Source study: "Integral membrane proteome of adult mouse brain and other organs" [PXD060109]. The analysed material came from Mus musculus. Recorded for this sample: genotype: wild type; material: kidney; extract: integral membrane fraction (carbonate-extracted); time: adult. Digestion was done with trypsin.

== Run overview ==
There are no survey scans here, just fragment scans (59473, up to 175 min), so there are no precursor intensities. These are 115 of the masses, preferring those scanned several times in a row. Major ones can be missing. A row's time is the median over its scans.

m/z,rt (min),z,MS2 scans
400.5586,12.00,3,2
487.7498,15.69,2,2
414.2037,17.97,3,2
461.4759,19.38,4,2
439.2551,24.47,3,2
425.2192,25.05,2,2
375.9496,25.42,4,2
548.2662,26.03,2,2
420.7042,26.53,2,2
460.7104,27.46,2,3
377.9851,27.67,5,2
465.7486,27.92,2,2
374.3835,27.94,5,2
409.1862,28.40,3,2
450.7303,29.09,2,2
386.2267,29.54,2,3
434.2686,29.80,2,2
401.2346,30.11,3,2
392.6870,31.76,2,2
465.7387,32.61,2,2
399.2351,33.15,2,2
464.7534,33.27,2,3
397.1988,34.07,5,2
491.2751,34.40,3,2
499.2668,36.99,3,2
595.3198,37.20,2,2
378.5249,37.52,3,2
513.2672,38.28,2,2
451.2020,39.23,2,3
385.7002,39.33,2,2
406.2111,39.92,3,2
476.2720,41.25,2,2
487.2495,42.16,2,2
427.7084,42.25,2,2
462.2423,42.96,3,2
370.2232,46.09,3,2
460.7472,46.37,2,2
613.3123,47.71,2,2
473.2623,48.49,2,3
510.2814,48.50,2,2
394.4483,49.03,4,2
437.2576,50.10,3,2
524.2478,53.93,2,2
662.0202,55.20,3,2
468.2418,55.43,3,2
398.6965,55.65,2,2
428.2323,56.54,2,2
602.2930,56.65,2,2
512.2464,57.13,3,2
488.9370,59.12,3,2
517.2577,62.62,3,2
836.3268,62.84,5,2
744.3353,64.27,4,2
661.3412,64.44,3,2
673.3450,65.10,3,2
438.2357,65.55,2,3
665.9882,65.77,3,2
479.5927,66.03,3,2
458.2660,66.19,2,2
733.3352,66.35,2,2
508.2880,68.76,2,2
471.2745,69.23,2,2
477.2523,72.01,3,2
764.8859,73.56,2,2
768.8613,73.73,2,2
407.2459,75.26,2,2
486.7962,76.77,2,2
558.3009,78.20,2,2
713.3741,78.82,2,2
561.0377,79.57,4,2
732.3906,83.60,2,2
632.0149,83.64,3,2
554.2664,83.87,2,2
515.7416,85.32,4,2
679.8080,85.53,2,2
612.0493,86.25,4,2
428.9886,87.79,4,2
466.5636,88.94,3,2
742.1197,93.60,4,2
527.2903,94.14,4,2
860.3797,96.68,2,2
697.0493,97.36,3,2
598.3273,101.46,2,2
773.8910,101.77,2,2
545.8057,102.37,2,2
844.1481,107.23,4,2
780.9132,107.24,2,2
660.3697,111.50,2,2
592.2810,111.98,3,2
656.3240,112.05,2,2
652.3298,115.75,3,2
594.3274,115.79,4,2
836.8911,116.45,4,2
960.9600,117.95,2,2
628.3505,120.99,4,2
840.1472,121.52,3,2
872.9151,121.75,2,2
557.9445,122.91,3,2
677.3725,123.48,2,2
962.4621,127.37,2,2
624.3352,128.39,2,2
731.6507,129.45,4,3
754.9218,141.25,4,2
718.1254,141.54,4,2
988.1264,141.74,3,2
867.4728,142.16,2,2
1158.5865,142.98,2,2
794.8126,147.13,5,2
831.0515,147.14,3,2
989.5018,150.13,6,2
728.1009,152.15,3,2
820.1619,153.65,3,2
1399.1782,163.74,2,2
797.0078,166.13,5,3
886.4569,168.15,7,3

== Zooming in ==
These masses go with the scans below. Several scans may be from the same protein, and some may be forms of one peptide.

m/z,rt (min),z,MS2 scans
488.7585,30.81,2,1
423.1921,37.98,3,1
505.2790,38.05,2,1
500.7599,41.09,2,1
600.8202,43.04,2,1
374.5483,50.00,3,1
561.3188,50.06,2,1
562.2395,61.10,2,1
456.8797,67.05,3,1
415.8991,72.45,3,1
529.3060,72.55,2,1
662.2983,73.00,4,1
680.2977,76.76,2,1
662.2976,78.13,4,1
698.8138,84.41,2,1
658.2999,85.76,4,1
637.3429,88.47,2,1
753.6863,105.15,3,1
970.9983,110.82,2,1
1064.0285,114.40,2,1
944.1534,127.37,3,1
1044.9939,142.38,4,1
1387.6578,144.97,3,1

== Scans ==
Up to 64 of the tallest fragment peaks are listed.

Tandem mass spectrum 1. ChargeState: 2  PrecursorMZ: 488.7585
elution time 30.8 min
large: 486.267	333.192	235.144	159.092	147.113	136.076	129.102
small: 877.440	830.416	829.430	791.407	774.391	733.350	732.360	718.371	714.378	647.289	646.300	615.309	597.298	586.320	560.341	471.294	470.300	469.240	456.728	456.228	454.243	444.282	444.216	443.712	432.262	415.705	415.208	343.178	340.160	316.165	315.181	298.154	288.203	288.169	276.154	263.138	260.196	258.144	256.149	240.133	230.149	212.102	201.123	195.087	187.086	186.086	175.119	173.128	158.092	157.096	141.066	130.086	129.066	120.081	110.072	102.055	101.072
Plausible peptides:
1. VYVQ[Deamidated]PNQK - very strong, 98%
Protein: Glutamyl aminopeptidase (Enpep, P16406)
Ion assignments: 129.102 -> y1-H2O+, 147.113 -> y1+, 136.076 -> immonium Y, 235.144 -> a2+, 486.267 -> y4+, 130.086 -> y1-NH3+, 714.378 -> y6+, 263.138 -> b2+, 258.144 -> y2-NH3+, 340.160 -> internal PNQ, 615.309 -> y5+, 877.440 -> y7+, 469.240 -> y4-NH3+, 101.072 -> immonium Q

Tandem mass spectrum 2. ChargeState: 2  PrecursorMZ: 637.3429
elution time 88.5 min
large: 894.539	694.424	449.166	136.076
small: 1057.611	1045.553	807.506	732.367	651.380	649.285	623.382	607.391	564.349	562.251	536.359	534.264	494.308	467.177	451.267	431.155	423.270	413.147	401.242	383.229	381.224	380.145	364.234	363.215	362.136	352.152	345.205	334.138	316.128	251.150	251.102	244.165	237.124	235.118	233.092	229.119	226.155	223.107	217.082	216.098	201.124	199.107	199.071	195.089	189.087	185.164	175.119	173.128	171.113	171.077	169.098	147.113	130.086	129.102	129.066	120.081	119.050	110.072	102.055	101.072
Plausible peptides:
1. [Formyl]-STYSISIIHPK - strong, 90%
Protein: Glutamyl aminopeptidase (Enpep, P16406)
Ion assignments: 136.076 -> immonium Y, 694.424 -> y6+, 894.539 -> y8+, 449.166 -> b4-H2O+, 244.165 -> y2+, 110.072 -> immonium H, 381.224 -> y3+, 451.267 -> internal SIIH, 807.506 -> y7+, 380.145 -> b3+, 129.102 -> y1-H2O+, 467.177 -> b4+, 494.308 -> y4+, 147.113 -> y1+, 562.251 -> b5-H2O+, 607.391 -> y5+, 201.124 -> internal SI, 352.152 -> a3+, 362.136 -> b3-H2O+, 235.118 -> internal HP, 649.285 -> b6-H2O+, 251.102 -> internal YS, 251.150 -> internal IH, 173.128 -> internal SI-CO, 199.071 -> b2-H2O+, 217.082 -> b2+, 233.092 -> internal YS-H2O, 363.215 -> y3-H2O+, 364.234 -> internal IIH, 226.155 -> y2-H2O+, 223.107 -> internal YS-CO, 130.086 -> y1-NH3+, 1057.611 -> y9+, 189.087 -> a2+, 401.242 -> internal SISI

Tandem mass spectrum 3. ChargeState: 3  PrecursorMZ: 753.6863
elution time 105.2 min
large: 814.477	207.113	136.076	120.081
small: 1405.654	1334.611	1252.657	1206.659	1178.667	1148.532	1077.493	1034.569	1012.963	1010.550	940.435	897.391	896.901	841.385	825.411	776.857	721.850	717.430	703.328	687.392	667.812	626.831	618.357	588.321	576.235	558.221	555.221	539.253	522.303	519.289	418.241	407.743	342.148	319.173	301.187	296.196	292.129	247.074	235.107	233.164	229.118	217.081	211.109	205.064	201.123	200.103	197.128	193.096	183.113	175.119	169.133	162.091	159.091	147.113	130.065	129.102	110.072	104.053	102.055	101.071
Plausible peptides:
1. EVMDTWTSQM[Oxidation]GYPVVTVSGR - very strong, 99%
Protein: Glutamyl aminopeptidase (Enpep, P16406)
Ion assignments: 814.477 -> y8+, 136.076 -> immonium Y, 618.357 -> y6+, 201.123 -> a2+, 519.289 -> y5+, 169.133 -> internal PV-CO, 175.119 -> y1+, 197.128 -> internal PV, 229.118 -> b2+, 159.091 -> immonium W, 1034.569 -> y10+, 407.743 -> y8++, 558.221 -> b5-H2O+, 101.071 -> immonium Q, 104.053 -> immonium M, 717.430 -> y7+, 319.173 -> y3+, 418.241 -> y4+, 217.081 -> internal DT, 296.196 -> internal PVV, 247.074 -> internal MD, 205.064 -> internal M[Oxidation]G, 211.109 -> b2-H2O+, 102.055 -> a1+, 576.235 -> b5+, 342.148 -> b3-H2O+

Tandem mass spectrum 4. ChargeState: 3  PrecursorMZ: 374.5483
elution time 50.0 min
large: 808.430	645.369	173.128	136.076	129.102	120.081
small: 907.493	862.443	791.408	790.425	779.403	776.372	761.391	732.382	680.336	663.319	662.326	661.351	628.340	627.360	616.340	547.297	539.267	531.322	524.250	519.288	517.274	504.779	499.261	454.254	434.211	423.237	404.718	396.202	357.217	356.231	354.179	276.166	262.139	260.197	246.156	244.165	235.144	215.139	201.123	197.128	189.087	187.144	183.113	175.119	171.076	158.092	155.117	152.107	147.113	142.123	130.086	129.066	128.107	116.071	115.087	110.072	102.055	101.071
Plausible peptides:
1. ITVYNRLDK - very strong, 99%
Protein: Glutamyl aminopeptidase (Enpep, P16406)
Ion assignments: 173.128 -> internal TV-CO, 808.430 -> y6+, 136.076 -> immonium Y, 129.102 -> y1-H2O+, 645.369 -> y5+, 147.113 -> y1+, 404.718 -> y6++, 201.123 -> internal TV, 187.144 -> a2+, 454.254 -> y7++, 130.086 -> y1-NH3+, 504.779 -> y8++, 791.408 -> y6-NH3+, 215.139 -> b2+, 790.425 -> y6-H2O+, 183.113 -> internal TV-H2O, 262.139 -> y2+, 357.217 -> y3-H2O+, 499.261 -> internal NRLD, 197.128 -> b2-H2O+, 907.493 -> y7+, 434.211 -> internal YNR, 628.340 -> y5-NH3+, 627.360 -> y5-H2O+, 396.202 -> y6-NH3++, 531.322 -> y4+, 547.297 -> internal YNRL

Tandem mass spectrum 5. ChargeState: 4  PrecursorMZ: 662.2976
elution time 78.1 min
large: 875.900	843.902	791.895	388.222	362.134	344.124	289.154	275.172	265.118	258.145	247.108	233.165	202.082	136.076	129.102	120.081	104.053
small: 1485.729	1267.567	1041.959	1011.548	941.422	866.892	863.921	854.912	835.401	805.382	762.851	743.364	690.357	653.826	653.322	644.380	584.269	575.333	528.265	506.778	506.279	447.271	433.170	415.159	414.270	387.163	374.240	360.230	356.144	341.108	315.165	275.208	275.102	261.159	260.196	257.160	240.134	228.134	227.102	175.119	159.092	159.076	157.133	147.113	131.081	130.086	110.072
Plausible peptides:
1. EYSALSNMPEEKSEM[Oxidation]VDDNWKK - strong, 90%
Protein: Glutamyl aminopeptidase (Enpep, P16406)
Ion assignments: 875.900 -> y14++, 129.102 -> y1-H2O+, 265.118 -> a2+, 136.076 -> immonium Y, 843.902 -> y14-CH4SO++, 362.134 -> b3-H2O+, 104.053 -> immonium M, 147.113 -> y1+, 584.269 -> y14+++, 433.170 -> b4-H2O+, 941.422 -> y15++, 356.144 -> internal PEE, 690.357 -> y5+, 159.092 -> immonium W, 275.102 -> b2-H2O+, 575.333 -> y4+, 315.165 -> internal LSN, 805.382 -> y6+, 130.086 -> y1-NH3+, 866.892 -> y14-H2O++, 762.851 -> y12++, 275.208 -> y2+, 1267.567 -> y10+, 1041.959 -> y17++

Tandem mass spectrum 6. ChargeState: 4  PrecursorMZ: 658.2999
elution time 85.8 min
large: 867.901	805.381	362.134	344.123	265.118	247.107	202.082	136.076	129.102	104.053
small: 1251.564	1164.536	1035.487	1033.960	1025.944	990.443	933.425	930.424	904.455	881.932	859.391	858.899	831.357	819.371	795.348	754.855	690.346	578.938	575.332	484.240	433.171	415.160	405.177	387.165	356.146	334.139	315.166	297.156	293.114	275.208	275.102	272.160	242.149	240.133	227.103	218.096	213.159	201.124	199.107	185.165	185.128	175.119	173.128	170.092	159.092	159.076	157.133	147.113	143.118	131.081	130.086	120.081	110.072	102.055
Against scan 5, this peptide measures about 15.99 Da lighter. Recurring here: that scan's y1+, y2+, y4+ and y6+. Shifted by that mass, divided by the ion's charge: scan 5's y10+ to 1251.564, y12++ to 754.855, y14++ to 867.901, y14+++ to 578.938, y15++ to 933.425.
Plausible peptides:
1. EYSALSNMPEEKSEMVDDNWKK - very strong, 99%
Protein: Glutamyl aminopeptidase (Enpep, P16406)
Ion assignments: 867.901 -> y14++, 265.118 -> a2+, 202.082 -> internal SN, 129.102 -> y1-H2O+, 136.076 -> immonium Y, 362.134 -> b3-H2O+, 805.381 -> y6+, 104.053 -> immonium M, 1033.960 -> y17++, 433.171 -> b4-H2O+, 904.455 -> y7+, 1251.564 -> y10+, 1035.487 -> y8+, 131.081 -> internal SA-CO, 356.146 -> internal PEE, 275.102 -> b2-H2O+, 578.938 -> y14+++, 575.332 -> y4+, 159.076 -> internal SA, 159.092 -> immonium W, 275.208 -> y2+, 933.425 -> y15++, 147.113 -> y1+, 157.133 -> internal AL-CO, 315.166 -> internal LSN, 859.391 -> y14-NH3++, 297.156 -> internal LSN-H2O, 484.240 -> internal PEEK, 754.855 -> y12++, 227.103 -> internal PE, 990.443 -> y16++, 858.899 -> y14-H2O++, 293.114 -> b2+, 272.160 -> internal SAL, 201.124 -> internal LS, 819.371 -> y13++, 130.086 -> y1-NH3+, 102.055 -> a1+, 185.128 -> internal AL, 199.107 -> internal PE-CO, 1164.536 -> y9+, 173.128 -> internal LS-CO

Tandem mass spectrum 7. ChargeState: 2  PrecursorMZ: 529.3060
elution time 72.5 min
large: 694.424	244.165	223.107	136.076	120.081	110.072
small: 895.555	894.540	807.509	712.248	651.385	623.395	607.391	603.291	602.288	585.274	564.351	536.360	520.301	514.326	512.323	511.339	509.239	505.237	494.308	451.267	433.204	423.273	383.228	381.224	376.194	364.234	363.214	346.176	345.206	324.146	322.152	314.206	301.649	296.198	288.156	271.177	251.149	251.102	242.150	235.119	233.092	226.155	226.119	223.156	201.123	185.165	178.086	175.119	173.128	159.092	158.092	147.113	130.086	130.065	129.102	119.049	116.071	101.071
Against scan 2, this peptide measures about 216.07 Da lighter. The peaks in common include scan 2's y1+, y2+, y3+, y4+, y5+, y6+, y7+ and y8+. Moved by the same mass: that scan's b4+ to 251.102 (b2+ here).
Plausible peptides:
1. YSISIIHPK - very strong, 99%
Protein: Glutamyl aminopeptidase (Enpep, P16406)
Ion assignments: 136.076 -> immonium Y, 694.424 -> y6+, 223.107 -> a2+, 244.165 -> y2+, 110.072 -> immonium H, 807.509 -> y7+, 451.267 -> internal SIIH, 251.102 -> b2+, 894.540 -> y8+, 381.224 -> y3+, 129.102 -> y1-H2O+, 173.128 -> internal SI-CO, 607.391 -> y5+, 201.123 -> internal SI, 494.308 -> y4+, 147.113 -> y1+, 235.119 -> internal HP, 364.234 -> internal IIH, 233.092 -> b2-H2O+, 251.149 -> internal IH, 363.214 -> y3-H2O+, 346.176 -> b3-H2O+, 433.204 -> b4-H2O+, 226.155 -> y2-H2O+, 130.086 -> y1-NH3+, 314.206 -> internal ISI, 520.301 -> p-H2O++, 223.156 -> internal IH-CO, 288.156 -> internal SIS, 296.198 -> internal ISI-H2O

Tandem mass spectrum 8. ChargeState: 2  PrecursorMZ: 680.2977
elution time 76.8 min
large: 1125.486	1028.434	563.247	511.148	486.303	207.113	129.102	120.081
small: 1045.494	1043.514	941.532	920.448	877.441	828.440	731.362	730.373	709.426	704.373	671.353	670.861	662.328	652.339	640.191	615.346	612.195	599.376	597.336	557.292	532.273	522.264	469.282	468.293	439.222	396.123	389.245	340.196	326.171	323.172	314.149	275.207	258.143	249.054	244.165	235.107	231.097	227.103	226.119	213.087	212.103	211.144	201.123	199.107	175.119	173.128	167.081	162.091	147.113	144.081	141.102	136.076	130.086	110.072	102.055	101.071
Plausible peptides:
1. SFPC[Trioxidation]FDEPNKK - strong, 90%
Protein: Glutamyl aminopeptidase (Enpep, P16406)
Ion assignments: 207.113 -> a2+, 486.303 -> y4+, 563.247 -> y9++, 120.081 -> immonium F, 511.148 -> internal PC[Trioxidation]FD, 129.102 -> y1-H2O+, 1028.434 -> y8+, 1125.486 -> y9+, 730.373 -> y6+, 877.441 -> y7+, 615.346 -> y5+, 147.113 -> y1+, 340.196 -> internal PNK, 249.054 -> internal PC[Trioxidation], 640.191 -> internal PC[Trioxidation]FDE, 439.222 -> y7++, 597.336 -> y5-H2O+, 235.107 -> b2+, 130.086 -> y1-NH3+, 227.103 -> internal EP, 396.123 -> internal FPC[Trioxidation], 275.207 -> y2+, 314.149 -> b3-H2O+, 212.103 -> internal PN, 102.055 -> immonium E, 468.293 -> y4-H2O+, 199.107 -> internal EP-CO

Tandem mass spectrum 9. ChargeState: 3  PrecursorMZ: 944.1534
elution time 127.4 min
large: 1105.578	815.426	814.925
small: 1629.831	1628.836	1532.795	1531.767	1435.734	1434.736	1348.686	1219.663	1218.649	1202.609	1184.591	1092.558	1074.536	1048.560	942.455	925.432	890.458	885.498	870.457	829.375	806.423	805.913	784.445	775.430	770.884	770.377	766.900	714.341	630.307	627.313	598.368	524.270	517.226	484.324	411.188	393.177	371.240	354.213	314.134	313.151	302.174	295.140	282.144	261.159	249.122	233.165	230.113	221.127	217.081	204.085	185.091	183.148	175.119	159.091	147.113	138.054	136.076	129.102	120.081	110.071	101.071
Plausible peptides:
1. FLLDSKADPSQPPSELGYTWNIPVR - very strong, 99%
Protein: Glutamyl aminopeptidase (Enpep, P16406)
Ion assignments: 815.426 -> y14++ isotope, 814.925 -> y14++, 1105.578 -> y9+, 371.240 -> y3+, 233.165 -> a2+, 1202.609 -> b11+, 120.081 -> immonium F, 261.159 -> b2+, 890.458 -> b8+, 885.498 -> y7+, 1629.831 -> y14+ isotope, 411.188 -> internal PPSE, 1219.663 -> y10+ isotope, 136.076 -> immonium Y, 1218.649 -> y10+, 784.445 -> y6+, 175.119 -> y1+, 1531.767 -> y13+, 1048.560 -> y8+, 524.270 -> internal PPSEL, 1628.836 -> y14+, 806.423 -> y14-NH3++, 598.368 -> y5+, 1184.591 -> b11-H2O+, 1435.734 -> y12+ isotope, 775.430 -> b7+, 282.144 -> internal PPS, 1434.736 -> y12+, 101.071 -> immonium Q, 314.134 -> internal PSE, 1074.536 -> b10+, 484.324 -> y4+, 354.213 -> y3-NH3+, 295.140 -> internal PSQ-H2O, 805.913 -> y14-H2O++, 159.091 -> immonium W, 313.151 -> internal PSQ, 217.081 -> internal SE, 185.091 -> internal PS

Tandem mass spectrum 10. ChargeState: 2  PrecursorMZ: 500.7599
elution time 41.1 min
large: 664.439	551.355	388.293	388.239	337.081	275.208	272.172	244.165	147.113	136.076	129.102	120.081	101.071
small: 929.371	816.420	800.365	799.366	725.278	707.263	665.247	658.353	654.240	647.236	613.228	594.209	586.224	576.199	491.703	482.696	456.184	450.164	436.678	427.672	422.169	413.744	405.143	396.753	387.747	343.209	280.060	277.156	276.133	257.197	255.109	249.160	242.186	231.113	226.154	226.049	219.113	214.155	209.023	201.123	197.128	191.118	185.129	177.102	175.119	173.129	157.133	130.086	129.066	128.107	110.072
Plausible peptides:
1. GC[Trioxidation]QIYLKK - strong, 90%
Protein: Glutamyl aminopeptidase (Enpep, P16406)
Ion assignments: 551.355 -> y4+, 129.102 -> y1-H2O+, 337.081 -> b3+, 388.239 -> y6-NH3++, 275.208 -> y2+, 101.071 -> immonium Q, 147.113 -> y1+, 388.293 -> y3+, 136.076 -> immonium Y, 664.439 -> y5+, 130.086 -> y1-NH3+, 422.169 -> a4+, 450.164 -> b4+, 257.197 -> y2-H2O+, 209.023 -> b2+, 613.228 -> b5+, 396.753 -> y6++

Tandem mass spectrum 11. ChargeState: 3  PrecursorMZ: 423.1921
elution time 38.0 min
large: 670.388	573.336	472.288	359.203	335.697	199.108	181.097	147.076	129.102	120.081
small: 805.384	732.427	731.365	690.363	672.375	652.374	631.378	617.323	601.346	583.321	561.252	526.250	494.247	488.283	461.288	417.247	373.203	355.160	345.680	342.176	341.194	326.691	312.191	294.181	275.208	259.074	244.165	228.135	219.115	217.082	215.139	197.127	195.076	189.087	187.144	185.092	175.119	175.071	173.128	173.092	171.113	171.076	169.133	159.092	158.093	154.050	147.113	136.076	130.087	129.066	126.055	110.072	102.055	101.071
Against scan 5, this peptide measures about 1378.61 Da lighter. The peaks in common include scan 5's y1+, y2+, y5+ and y6+.
Plausible peptides:
1. SEM[Oxidation]VDDNWKK - strong, 90%
Protein: Glutamyl aminopeptidase (Enpep, P16406)
Ion assignments: 129.102 -> y1-H2O+, 147.113 -> y1+, 189.087 -> a2+, 102.055 -> immonium E, 130.087 -> y1-NH3+, 805.384 -> y6+, 217.082 -> b2+, 159.092 -> immonium W, 526.250 -> y8++, 275.208 -> y2+, 494.247 -> y8-CH4SO++, 690.363 -> y5+, 461.288 -> y3+, 345.680 -> y5++

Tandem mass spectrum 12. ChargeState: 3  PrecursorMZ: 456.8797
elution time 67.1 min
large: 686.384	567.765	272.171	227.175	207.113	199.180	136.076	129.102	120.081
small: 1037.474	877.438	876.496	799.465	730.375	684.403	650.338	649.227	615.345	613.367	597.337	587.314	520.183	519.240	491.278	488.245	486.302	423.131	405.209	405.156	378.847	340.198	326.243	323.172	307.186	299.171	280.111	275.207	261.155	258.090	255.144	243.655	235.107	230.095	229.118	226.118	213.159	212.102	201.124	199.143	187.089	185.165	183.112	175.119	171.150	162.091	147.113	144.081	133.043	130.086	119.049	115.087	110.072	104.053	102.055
Against scan 8, this peptide measures about 9.04 Da heavier. The peaks in common include scan 8's b2+, y1+, y2+, y4+, y5+, y6+ and y7+. Shifted by that mass, divided by the ion's charge: that scan's y8+ to 1037.474, y9++ to 567.765.
Plausible peptides:
1. SFPC[Carbamidomethyl]FDEPNKK - very strong, 99%
Protein: Glutamyl aminopeptidase (Enpep, P16406)
Ion assignments: 207.113 -> a2+, 120.081 -> immonium F, 129.102 -> y1-H2O+, 567.765 -> y9++, 486.302 -> y4+, 877.438 -> y7+, 1037.474 -> y8+, 147.113 -> y1+, 520.183 -> internal PC[Carbamidomethyl]FD, 235.107 -> b2+, 340.198 -> internal PNK, 519.240 -> y8++, 730.375 -> y6+, 130.086 -> y1-NH3+, 615.345 -> y5+, 649.227 -> internal PC[Carbamidomethyl]FDE, 243.655 -> y4++, 378.847 -> y9+++, 597.337 -> y5-H2O+, 102.055 -> immonium E, 299.171 -> y5-H2O++, 423.131 -> internal C[Carbamidomethyl]FD, 275.207 -> y2+, 133.043 -> immonium C(cam), 405.156 -> internal FPC[Carbamidomethyl]

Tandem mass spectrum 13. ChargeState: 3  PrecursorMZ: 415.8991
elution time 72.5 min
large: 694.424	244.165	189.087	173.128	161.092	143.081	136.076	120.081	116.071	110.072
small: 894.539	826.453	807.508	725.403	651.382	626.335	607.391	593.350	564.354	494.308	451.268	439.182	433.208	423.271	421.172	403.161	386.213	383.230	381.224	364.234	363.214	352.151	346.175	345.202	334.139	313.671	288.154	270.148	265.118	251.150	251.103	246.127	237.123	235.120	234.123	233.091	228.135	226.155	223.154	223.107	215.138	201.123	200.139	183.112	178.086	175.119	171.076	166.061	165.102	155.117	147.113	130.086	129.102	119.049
Compared with scan 2, the neutral mass is about 28.00 Da lighter. Recurring here: that scan's y1+, y2+, y3+, y4+, y5+, y6+, y7+ and y8+. Moved by the same mass: that scan's b2+ to 189.087, b3+ to 352.151, b4+ to 439.182.
Plausible peptides:
1. STYSISIIHPK - very strong, 99%
Protein: Glutamyl aminopeptidase (Enpep, P16406)
Ion assignments: 136.076 -> immonium Y, 694.424 -> y6+, 173.128 -> internal SI-CO, 244.165 -> y2+, 161.092 -> a2+, 110.072 -> immonium H, 189.087 -> b2+, 494.308 -> y4+, 451.268 -> internal SIIH, 223.107 -> internal YS-CO, 381.224 -> y3+, 201.123 -> internal SI, 237.123 -> internal TY-CO, 251.150 -> internal IH, 251.103 -> internal YS, 607.391 -> y5+, 894.539 -> y8+, 807.508 -> y7+, 334.139 -> b3-H2O+, 364.234 -> internal IIH, 129.102 -> y1-H2O+, 235.120 -> internal HP, 363.214 -> y3-H2O+, 421.172 -> b4-H2O+, 226.155 -> y2-H2O+, 147.113 -> y1+, 171.076 -> b2-H2O+, 223.154 -> internal IH-CO, 233.091 -> internal YS-H2O, 288.154 -> internal SIS, 130.086 -> y1-NH3+, 352.151 -> b3+, 183.112 -> internal SI-H2O, 439.182 -> b4+, 265.118 -> internal TY

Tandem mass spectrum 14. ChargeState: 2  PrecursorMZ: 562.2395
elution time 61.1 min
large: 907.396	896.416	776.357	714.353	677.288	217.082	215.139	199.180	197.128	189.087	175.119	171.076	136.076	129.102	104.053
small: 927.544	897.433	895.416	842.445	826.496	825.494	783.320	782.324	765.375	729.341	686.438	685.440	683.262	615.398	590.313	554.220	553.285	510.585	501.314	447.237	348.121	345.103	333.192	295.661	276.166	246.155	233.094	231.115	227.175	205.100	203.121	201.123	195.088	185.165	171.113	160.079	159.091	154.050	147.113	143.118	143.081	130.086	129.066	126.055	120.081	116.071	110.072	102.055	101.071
Plausible peptides:
1. SEMVDDNWK - very strong, 99%
Protein: Glutamyl aminopeptidase (Enpep, P16406)
Ion assignments: 217.082 -> b2+, 189.087 -> a2+, 677.288 -> y5+, 129.102 -> y1-H2O+, 776.357 -> y6+, 907.396 -> y7+, 104.053 -> immonium M, 147.113 -> y1+, 333.192 -> y2+, 159.091 -> immonium W, 447.237 -> y3+, 348.121 -> b3+, 130.086 -> y1-NH3+, 102.055 -> immonium E, 345.103 -> internal DDN

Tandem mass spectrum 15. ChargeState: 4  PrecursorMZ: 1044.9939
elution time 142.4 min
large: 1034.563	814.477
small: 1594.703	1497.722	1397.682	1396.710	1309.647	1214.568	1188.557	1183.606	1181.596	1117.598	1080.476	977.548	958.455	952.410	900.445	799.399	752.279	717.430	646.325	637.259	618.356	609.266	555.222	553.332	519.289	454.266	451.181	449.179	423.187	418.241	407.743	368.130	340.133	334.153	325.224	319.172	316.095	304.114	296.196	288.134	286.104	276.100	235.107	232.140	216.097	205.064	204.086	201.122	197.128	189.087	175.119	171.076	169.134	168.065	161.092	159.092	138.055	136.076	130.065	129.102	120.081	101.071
Against scan 3, this peptide measures about 1917.91 Da heavier. The peaks in common include that scan's y3+, y4+, y5+, y6+, y7+, y8+, y8++ and y10+.
Plausible peptides:
1. TSDFWDSLQEASNLPVKEVMDTWTSQM[Oxidation]GYPVVTVSGR - very strong, 98%
Protein: Glutamyl aminopeptidase (Enpep, P16406)
Ion assignments: 814.477 -> y8+, 1034.563 -> y10+, 159.092 -> immonium W, 519.289 -> y5+, 618.356 -> y6+, 304.114 -> b3+, 136.076 -> immonium Y, 319.172 -> y3+, 1181.596 -> y11+, 197.128 -> internal PV, 451.181 -> b4+, 407.743 -> y8++, 169.134 -> internal PV-CO, 423.187 -> a4+, 977.548 -> y9+, 120.081 -> immonium F, 286.104 -> b3-H2O+, 637.259 -> b5+, 418.241 -> y4+, 205.064 -> internal M[Oxidation]G, 1117.598 -> y11-CH4SO+, 189.087 -> b2+, 175.119 -> y1+, 717.430 -> y7+, 101.071 -> immonium Q, 368.130 -> internal M[Oxidation]GY, 609.266 -> a5+, 171.076 -> b2-H2O+, 216.097 -> internal SQ, 161.092 -> a2+, 646.325 -> y12-H2O++, 296.196 -> internal PVV, 553.332 -> internal PVKEV, 201.122 -> internal SL, 952.410 -> b8+, 454.266 -> internal PVKE, 325.224 -> internal PVK, 1309.647 -> y12+, 232.140 -> y2+, 1594.703 -> b14+, 276.100 -> internal QM[Oxidation], 449.179 -> internal DFW, 334.153 -> internal FW, 288.134 -> internal TW, 1497.722 -> y14+

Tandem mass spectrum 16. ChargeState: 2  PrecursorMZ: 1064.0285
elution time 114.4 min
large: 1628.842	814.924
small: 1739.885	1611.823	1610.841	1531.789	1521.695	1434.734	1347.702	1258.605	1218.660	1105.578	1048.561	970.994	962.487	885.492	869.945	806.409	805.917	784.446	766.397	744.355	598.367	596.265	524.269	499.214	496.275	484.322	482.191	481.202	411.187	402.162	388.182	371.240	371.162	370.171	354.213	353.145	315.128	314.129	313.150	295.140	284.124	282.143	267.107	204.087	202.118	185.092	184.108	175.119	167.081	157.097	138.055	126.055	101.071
Against scan 9, this peptide measures about 703.40 Da lighter. Recurring here: scan 9's y7+, y8+, y9+, y10+, y12+, y13+, y14+ and y14++. Shifted by that mass: scan 9's b11+ to 499.214 (b5+ here).
Plausible peptides:
1. ADPSQPPSELGYTWNIPVR - very strong, 99%
Protein: Glutamyl aminopeptidase (Enpep, P16406)
Ion assignments: 814.924 -> y14++, 1628.842 -> y14+, 313.150 -> internal PSQ, 295.140 -> internal PSQ-H2O, 371.240 -> y3+, 1531.789 -> y13+, 1105.578 -> y9+, 1218.660 -> y10+, 499.214 -> b5+, 885.492 -> y7+, 481.202 -> b5-H2O+, 185.092 -> internal PS, 869.945 -> y15-H2O++, 766.397 -> y13++, 101.071 -> immonium Q, 784.446 -> y6+, 524.269 -> internal PPSEL, 1434.734 -> y12+, 1048.561 -> y8+, 411.187 -> internal PPSE, 970.994 -> y17++, 167.081 -> internal PS-H2O, 175.119 -> y1+, 805.917 -> y14-H2O++, 1347.702 -> y11+, 353.145 -> b4-H2O+, 598.367 -> y5+, 484.322 -> y4+, 157.097 -> internal PS-CO, 284.124 -> b3+, 1610.841 -> y14-H2O+, 962.487 -> y17-NH3++, 596.265 -> b6+, 354.213 -> y3-NH3+, 1611.823 -> y14-NH3+, 806.409 -> y14-NH3++, 282.143 -> internal PPS, 1739.885 -> y15-NH3+, 482.191 -> b5-NH3+

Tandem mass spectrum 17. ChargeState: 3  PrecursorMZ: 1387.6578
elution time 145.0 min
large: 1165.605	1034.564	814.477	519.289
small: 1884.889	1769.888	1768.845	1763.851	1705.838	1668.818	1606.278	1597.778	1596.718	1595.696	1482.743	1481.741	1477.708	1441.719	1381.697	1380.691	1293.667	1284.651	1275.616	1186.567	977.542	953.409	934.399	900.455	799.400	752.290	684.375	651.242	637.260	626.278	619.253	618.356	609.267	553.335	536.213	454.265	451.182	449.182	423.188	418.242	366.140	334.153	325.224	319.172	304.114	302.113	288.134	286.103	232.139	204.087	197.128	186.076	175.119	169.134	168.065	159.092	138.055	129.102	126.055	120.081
Against scan 15, this peptide measures about 15.99 Da lighter. Shared peaks include that scan's y2+, y3+, y4+, y5+, y6+, y8+, y9+ and y10+. Shifted by that mass: that scan's y11+ to 1165.605, y12+ to 1293.667, y14+ to 1481.741.
Plausible peptides:
1. TSDFWDSLQEASNLPVKEVMDTWTSQMGYPVVTVSGR - very strong, 99%
Protein: Glutamyl aminopeptidase (Enpep, P16406)
Ion assignments: 814.477 -> y8+, 1034.564 -> y10+, 519.289 -> y5+, 1165.605 -> y11+, 1482.743 -> y14+ isotope, 319.172 -> y3+, 1381.697 -> y13+ isotope, 1380.691 -> y13+, 618.356 -> y6+, 304.114 -> b3+, 977.542 -> y9+, 1481.741 -> y14+, 1293.667 -> y12+, 159.092 -> immonium W, 451.182 -> b4+, 418.242 -> y4+, 637.260 -> b5+, 752.290 -> b6+, 423.188 -> a4+, 286.103 -> b3-H2O+, 609.267 -> a5+, 232.139 -> y2+, 197.128 -> internal PV, 449.182 -> internal DFW, 175.119 -> y1+, 120.081 -> immonium F, 934.399 -> b8-H2O+, 684.375 -> internal PVKEVM, 325.224 -> internal PVK, 454.265 -> internal PVKE, 169.134 -> internal PV-CO, 302.113 -> internal WD, 553.335 -> internal PVKEV, 334.153 -> internal FW, 536.213 -> internal SDFW, 288.134 -> internal TW, 1275.616 -> y23-NH3++, 619.253 -> b5-H2O+

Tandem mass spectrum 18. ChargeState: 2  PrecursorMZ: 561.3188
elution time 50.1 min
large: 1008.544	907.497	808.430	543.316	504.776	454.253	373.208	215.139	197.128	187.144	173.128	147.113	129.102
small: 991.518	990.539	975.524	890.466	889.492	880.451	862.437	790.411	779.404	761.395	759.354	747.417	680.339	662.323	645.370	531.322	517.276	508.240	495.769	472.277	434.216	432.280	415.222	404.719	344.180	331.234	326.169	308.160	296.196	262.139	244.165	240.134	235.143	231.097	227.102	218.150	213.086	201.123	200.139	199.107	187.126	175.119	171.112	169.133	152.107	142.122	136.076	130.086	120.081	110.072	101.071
The same neutral mass as scan 4, in a different charge state and at about the same time. The peaks in common include that scan's y2+, y4+, y5+, y6+, y6++, y7+, y7++ and y8++.
Plausible peptides:
1. ITVYNRLDK - very strong, 99%
Protein: Glutamyl aminopeptidase (Enpep, P16406)
Ion assignments: 808.430 -> y6+, 907.497 -> y7+, 1008.544 -> y8+, 187.144 -> a2+, 215.139 -> b2+, 147.113 -> y1+, 504.776 -> y8++, 129.102 -> y1-H2O+, 197.128 -> b2-H2O+, 173.128 -> internal TV-CO, 454.253 -> y7++, 645.370 -> y5+, 130.086 -> y1-NH3+, 296.196 -> b3-H2O+, 136.076 -> immonium Y, 975.524 -> b8+, 404.719 -> y6++, 201.123 -> internal TV, 991.518 -> y8-NH3+, 890.466 -> y7-NH3+, 747.417 -> b6+, 531.322 -> y4+, 990.539 -> y8-H2O+, 262.139 -> y2+, 889.492 -> y7-H2O+, 434.216 -> internal YNR, 495.769 -> y8-H2O++

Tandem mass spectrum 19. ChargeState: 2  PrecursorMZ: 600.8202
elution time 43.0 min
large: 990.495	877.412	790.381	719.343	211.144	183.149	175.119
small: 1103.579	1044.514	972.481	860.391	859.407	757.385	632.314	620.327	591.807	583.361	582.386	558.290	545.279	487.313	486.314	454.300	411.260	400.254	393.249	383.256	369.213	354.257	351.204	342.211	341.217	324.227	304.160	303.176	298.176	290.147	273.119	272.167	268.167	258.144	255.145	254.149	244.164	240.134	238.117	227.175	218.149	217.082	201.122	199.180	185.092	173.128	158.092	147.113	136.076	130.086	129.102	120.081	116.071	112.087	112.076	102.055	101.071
Plausible peptides:
1. PLLSASSNQQR - very strong, 99%
Protein: Glutamyl aminopeptidase (Enpep, P16406)
Ion assignments: 990.495 -> y9+, 183.149 -> a2+, 877.412 -> y8+, 211.144 -> b2+, 790.381 -> y7+, 719.343 -> y6+, 175.119 -> y1+, 1103.579 -> y10+, 324.227 -> b3+, 632.314 -> y5+, 199.180 -> internal LL-CO, 411.260 -> b4+, 972.481 -> y9-H2O+, 201.122 -> internal LS, 860.391 -> y8-NH3+, 859.407 -> y8-H2O+, 545.279 -> y4+, 158.092 -> y1-NH3+, 393.249 -> b4-H2O+, 227.175 -> internal LL, 173.128 -> internal LS-CO, 112.087 -> immonium R-NH3, 303.176 -> y2+, 101.071 -> immonium Q

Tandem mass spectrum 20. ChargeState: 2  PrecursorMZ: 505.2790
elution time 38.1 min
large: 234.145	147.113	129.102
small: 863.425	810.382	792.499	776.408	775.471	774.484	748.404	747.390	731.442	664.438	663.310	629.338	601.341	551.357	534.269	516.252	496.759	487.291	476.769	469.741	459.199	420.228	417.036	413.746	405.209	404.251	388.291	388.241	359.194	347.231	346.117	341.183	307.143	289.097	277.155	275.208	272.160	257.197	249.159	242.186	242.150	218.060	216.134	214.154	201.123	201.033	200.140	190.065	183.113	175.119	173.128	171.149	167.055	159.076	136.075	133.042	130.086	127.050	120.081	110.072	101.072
Relative to scan 10, this peptide measures about 9.04 Da heavier. Shared peaks include that scan's y1+, y2+, y3+, y4+ and y5+. Moved by the same mass: scan 10's b2+ to 218.060, b3+ to 346.117, b4+ to 459.199.
Plausible peptides:
1. GC[Carbamidomethyl]QIYLKK - very strong, 99%
Protein: Glutamyl aminopeptidase (Enpep, P16406)
Ion assignments: 129.102 -> y1-H2O+, 147.113 -> y1+, 101.072 -> immonium Q, 218.060 -> b2+, 130.086 -> y1-NH3+, 275.208 -> y2+, 551.357 -> y4+, 664.438 -> y5+, 775.471 -> y6-NH3+, 792.499 -> y6+, 346.117 -> b3+, 136.075 -> immonium Y, 190.065 -> a2+, 388.291 -> y3+, 476.769 -> y7++, 257.197 -> y2-H2O+, 388.241 -> y6-NH3++, 496.759 -> p-NH3++, 459.199 -> b4+, 133.042 -> immonium C(cam)
Looks chimeric with: AKFENLC[Carbamidomethyl]K [z=2] - 200.140 -> b2+, 307.143 -> y2+, 420.228 -> y3+, 534.269 -> y4+, 663.310 -> y5+, 810.382 -> y6+

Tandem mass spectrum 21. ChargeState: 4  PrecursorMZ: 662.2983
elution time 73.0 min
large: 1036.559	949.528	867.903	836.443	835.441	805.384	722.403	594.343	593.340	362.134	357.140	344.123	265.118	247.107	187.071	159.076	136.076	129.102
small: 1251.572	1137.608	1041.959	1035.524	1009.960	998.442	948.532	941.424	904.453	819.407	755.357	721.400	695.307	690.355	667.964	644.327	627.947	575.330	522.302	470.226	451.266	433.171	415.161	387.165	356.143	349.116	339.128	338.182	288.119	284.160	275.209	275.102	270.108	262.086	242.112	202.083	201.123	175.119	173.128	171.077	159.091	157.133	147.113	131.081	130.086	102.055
Same precursor as scan 5, but 5 min earlier. A modification may sit on another residue here, which would move the fragments between the two sites. The peaks in common include that scan's y1+, y2+, y4+, y5+, y6+, y15++ and y17++.
Plausible peptides:
1. EYSALSNM[Oxidation]PEEKSEMVDDNWKK - very strong, 99%
Protein: Glutamyl aminopeptidase (Enpep, P16406)
Ion assignments: 867.903 -> y14++, 265.118 -> a2+, 129.102 -> y1-H2O+, 136.076 -> immonium Y, 362.134 -> b3-H2O+, 805.384 -> y6+, 433.171 -> b4-H2O+, 904.453 -> y7+, 690.355 -> y5+, 275.102 -> b2-H2O+, 1041.959 -> y17++, 147.113 -> y1+, 1251.572 -> y10+, 941.424 -> y15++, 575.330 -> y4+, 1009.960 -> y17-CH4SO++, 159.091 -> immonium W, 356.143 -> internal PEE, 275.209 -> y2+, 349.116 -> internal SNM[Oxidation], 627.947 -> y15+++, 998.442 -> y16++, 102.055 -> a1+, 130.086 -> y1-NH3+
Looks chimeric with: DATSLNQAALYR [z=2] - 175.119 -> y1+, 187.071 -> b2+, 288.119 -> b3+, 338.182 -> y2+, 451.266 -> y3+, 522.302 -> y4+, 593.340 -> y5+, 721.400 -> y6+, 835.441 -> y7+, 948.532 -> y8+

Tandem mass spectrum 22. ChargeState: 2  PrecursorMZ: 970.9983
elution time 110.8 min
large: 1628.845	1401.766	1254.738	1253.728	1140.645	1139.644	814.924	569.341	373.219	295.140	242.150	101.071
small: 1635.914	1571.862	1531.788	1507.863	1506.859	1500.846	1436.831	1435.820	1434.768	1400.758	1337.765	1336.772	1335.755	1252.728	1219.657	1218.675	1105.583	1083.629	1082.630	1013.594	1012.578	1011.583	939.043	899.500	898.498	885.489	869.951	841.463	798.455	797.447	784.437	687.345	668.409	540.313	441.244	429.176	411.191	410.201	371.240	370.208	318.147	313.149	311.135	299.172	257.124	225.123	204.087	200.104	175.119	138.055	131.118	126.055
Compared with scan 16, the neutral mass is about 186.06 Da lighter. The peaks in common include that scan's y3+, y6+, y7+, y9+, y10+, y13+, y14+ and y14++. Moved by the same mass: scan 16's b5+ to 313.149 (b3+ here), b6+ to 410.201 (b4+ here).
Plausible peptides:
1. PSQPPSELGYTWNIPVR - very strong, 99%
Protein: Glutamyl aminopeptidase (Enpep, P16406)
Ion assignments: 814.924 -> y14++, 1628.845 -> y14+, 101.071 -> immonium Q, 295.140 -> b3-H2O+, 1105.583 -> y9+, 1531.788 -> y13+, 175.119 -> y1+, 410.201 -> b4+, 1218.675 -> y10+, 371.240 -> y3+, 313.149 -> b3+, 885.489 -> y7+, 869.951 -> y15-H2O++, 784.437 -> y6+

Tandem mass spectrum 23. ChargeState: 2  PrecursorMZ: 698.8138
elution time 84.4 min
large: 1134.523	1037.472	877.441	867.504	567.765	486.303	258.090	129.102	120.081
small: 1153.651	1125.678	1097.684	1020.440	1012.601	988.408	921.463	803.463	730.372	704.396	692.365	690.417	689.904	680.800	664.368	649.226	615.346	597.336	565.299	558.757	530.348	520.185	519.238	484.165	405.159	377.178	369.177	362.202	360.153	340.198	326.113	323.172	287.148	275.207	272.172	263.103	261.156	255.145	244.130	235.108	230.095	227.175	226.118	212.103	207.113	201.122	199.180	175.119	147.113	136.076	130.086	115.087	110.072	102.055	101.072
Compared with scan 12, this peptide measures about 28.00 Da heavier. Shared peaks include scan 12's y2+, y4+, y5+, y6+, y7+, y8+, y8++ and y9++. Moved by the same mass: that scan's b2+ to 263.103.
Plausible peptides:
1. [Formyl]-SFPC[Carbamidomethyl]FDEPNKK - strong, 90%
Protein: Glutamyl aminopeptidase (Enpep, P16406)
Ion assignments: 120.081 -> immonium F, 567.765 -> y9++, 1134.523 -> y9+, 129.102 -> y1-H2O+, 486.303 -> y4+, 1037.472 -> y8+, 877.441 -> y7+, 258.090 -> internal PC[Carbamidomethyl], 520.185 -> b4+, 147.113 -> y1+, 730.372 -> y6+, 340.198 -> internal PNK, 230.095 -> internal PC[Carbamidomethyl]-CO, 615.346 -> y5+, 597.336 -> y5-H2O+, 235.108 -> a2+, 649.226 -> internal PC[Carbamidomethyl]FDE, 519.238 -> y8++, 130.086 -> y1-NH3+, 212.103 -> internal PN, 275.207 -> y2+, 558.757 -> y9-H2O++, 405.159 -> internal FPC[Carbamidomethyl], 360.153 -> b3+, 263.103 -> b2+, 1020.440 -> y8-NH3+, 102.055 -> immonium E

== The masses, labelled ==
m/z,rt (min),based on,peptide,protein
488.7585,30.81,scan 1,VYVQ[Deamidated]PNQK,Enpep
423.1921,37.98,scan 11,SEM[Oxidation]VDDNWKK,Enpep
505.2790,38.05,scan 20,GC[Carbamidomethyl]QIYLKK,Enpep
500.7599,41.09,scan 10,GC[Trioxidation]QIYLKK,Enpep
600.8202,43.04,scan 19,PLLSASSNQQR,Enpep
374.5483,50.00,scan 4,ITVYNRLDK,Enpep
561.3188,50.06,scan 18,ITVYNRLDK,Enpep
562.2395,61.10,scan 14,SEMVDDNWK,Enpep
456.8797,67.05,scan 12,SFPC[Carbamidomethyl]FDEPNKK,Enpep
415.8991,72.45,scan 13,STYSISIIHPK,Enpep
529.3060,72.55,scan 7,YSISIIHPK,Enpep
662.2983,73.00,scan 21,EYSALSNM[Oxidation]PEEKSEMVDDNWKK,Enpep
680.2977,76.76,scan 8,SFPC[Trioxidation]FDEPNKK,Enpep
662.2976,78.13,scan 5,EYSALSNMPEEKSEM[Oxidation]VDDNWKK,Enpep
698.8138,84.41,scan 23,[Formyl]-SFPC[Carbamidomethyl]FDEPNKK,Enpep
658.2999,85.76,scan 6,EYSALSNMPEEKSEMVDDNWKK,Enpep
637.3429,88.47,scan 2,[Formyl]-STYSISIIHPK,Enpep
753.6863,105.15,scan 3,EVMDTWTSQM[Oxidation]GYPVVTVSGR,Enpep
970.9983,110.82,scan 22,PSQPPSELGYTWNIPVR,Enpep
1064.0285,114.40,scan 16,ADPSQPPSELGYTWNIPVR,Enpep
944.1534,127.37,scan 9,FLLDSKADPSQPPSELGYTWNIPVR,Enpep
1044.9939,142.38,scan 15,TSDFWDSLQEASNLPVKEVMDTWTSQM[Oxidation]GYPVVTVSGR,Enpep
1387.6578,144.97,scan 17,TSDFWDSLQEASNLPVKEVMDTWTSQMGYPVVTVSGR,Enpep

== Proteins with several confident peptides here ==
- Scans 1, 2, 3, 4, 5, 6, 7, 8, 9, 10, 11, 12, 13, 14, 15, 16, 17, 18, 19, 20, 21, 22 and 23: 15 peptides of Glutamyl aminopeptidase (Enpep, P16406). These scans cover residues 222-265, 301-308, 368-378, 493-500, 508-544, 552-576 and 585-593 of its 945 residues.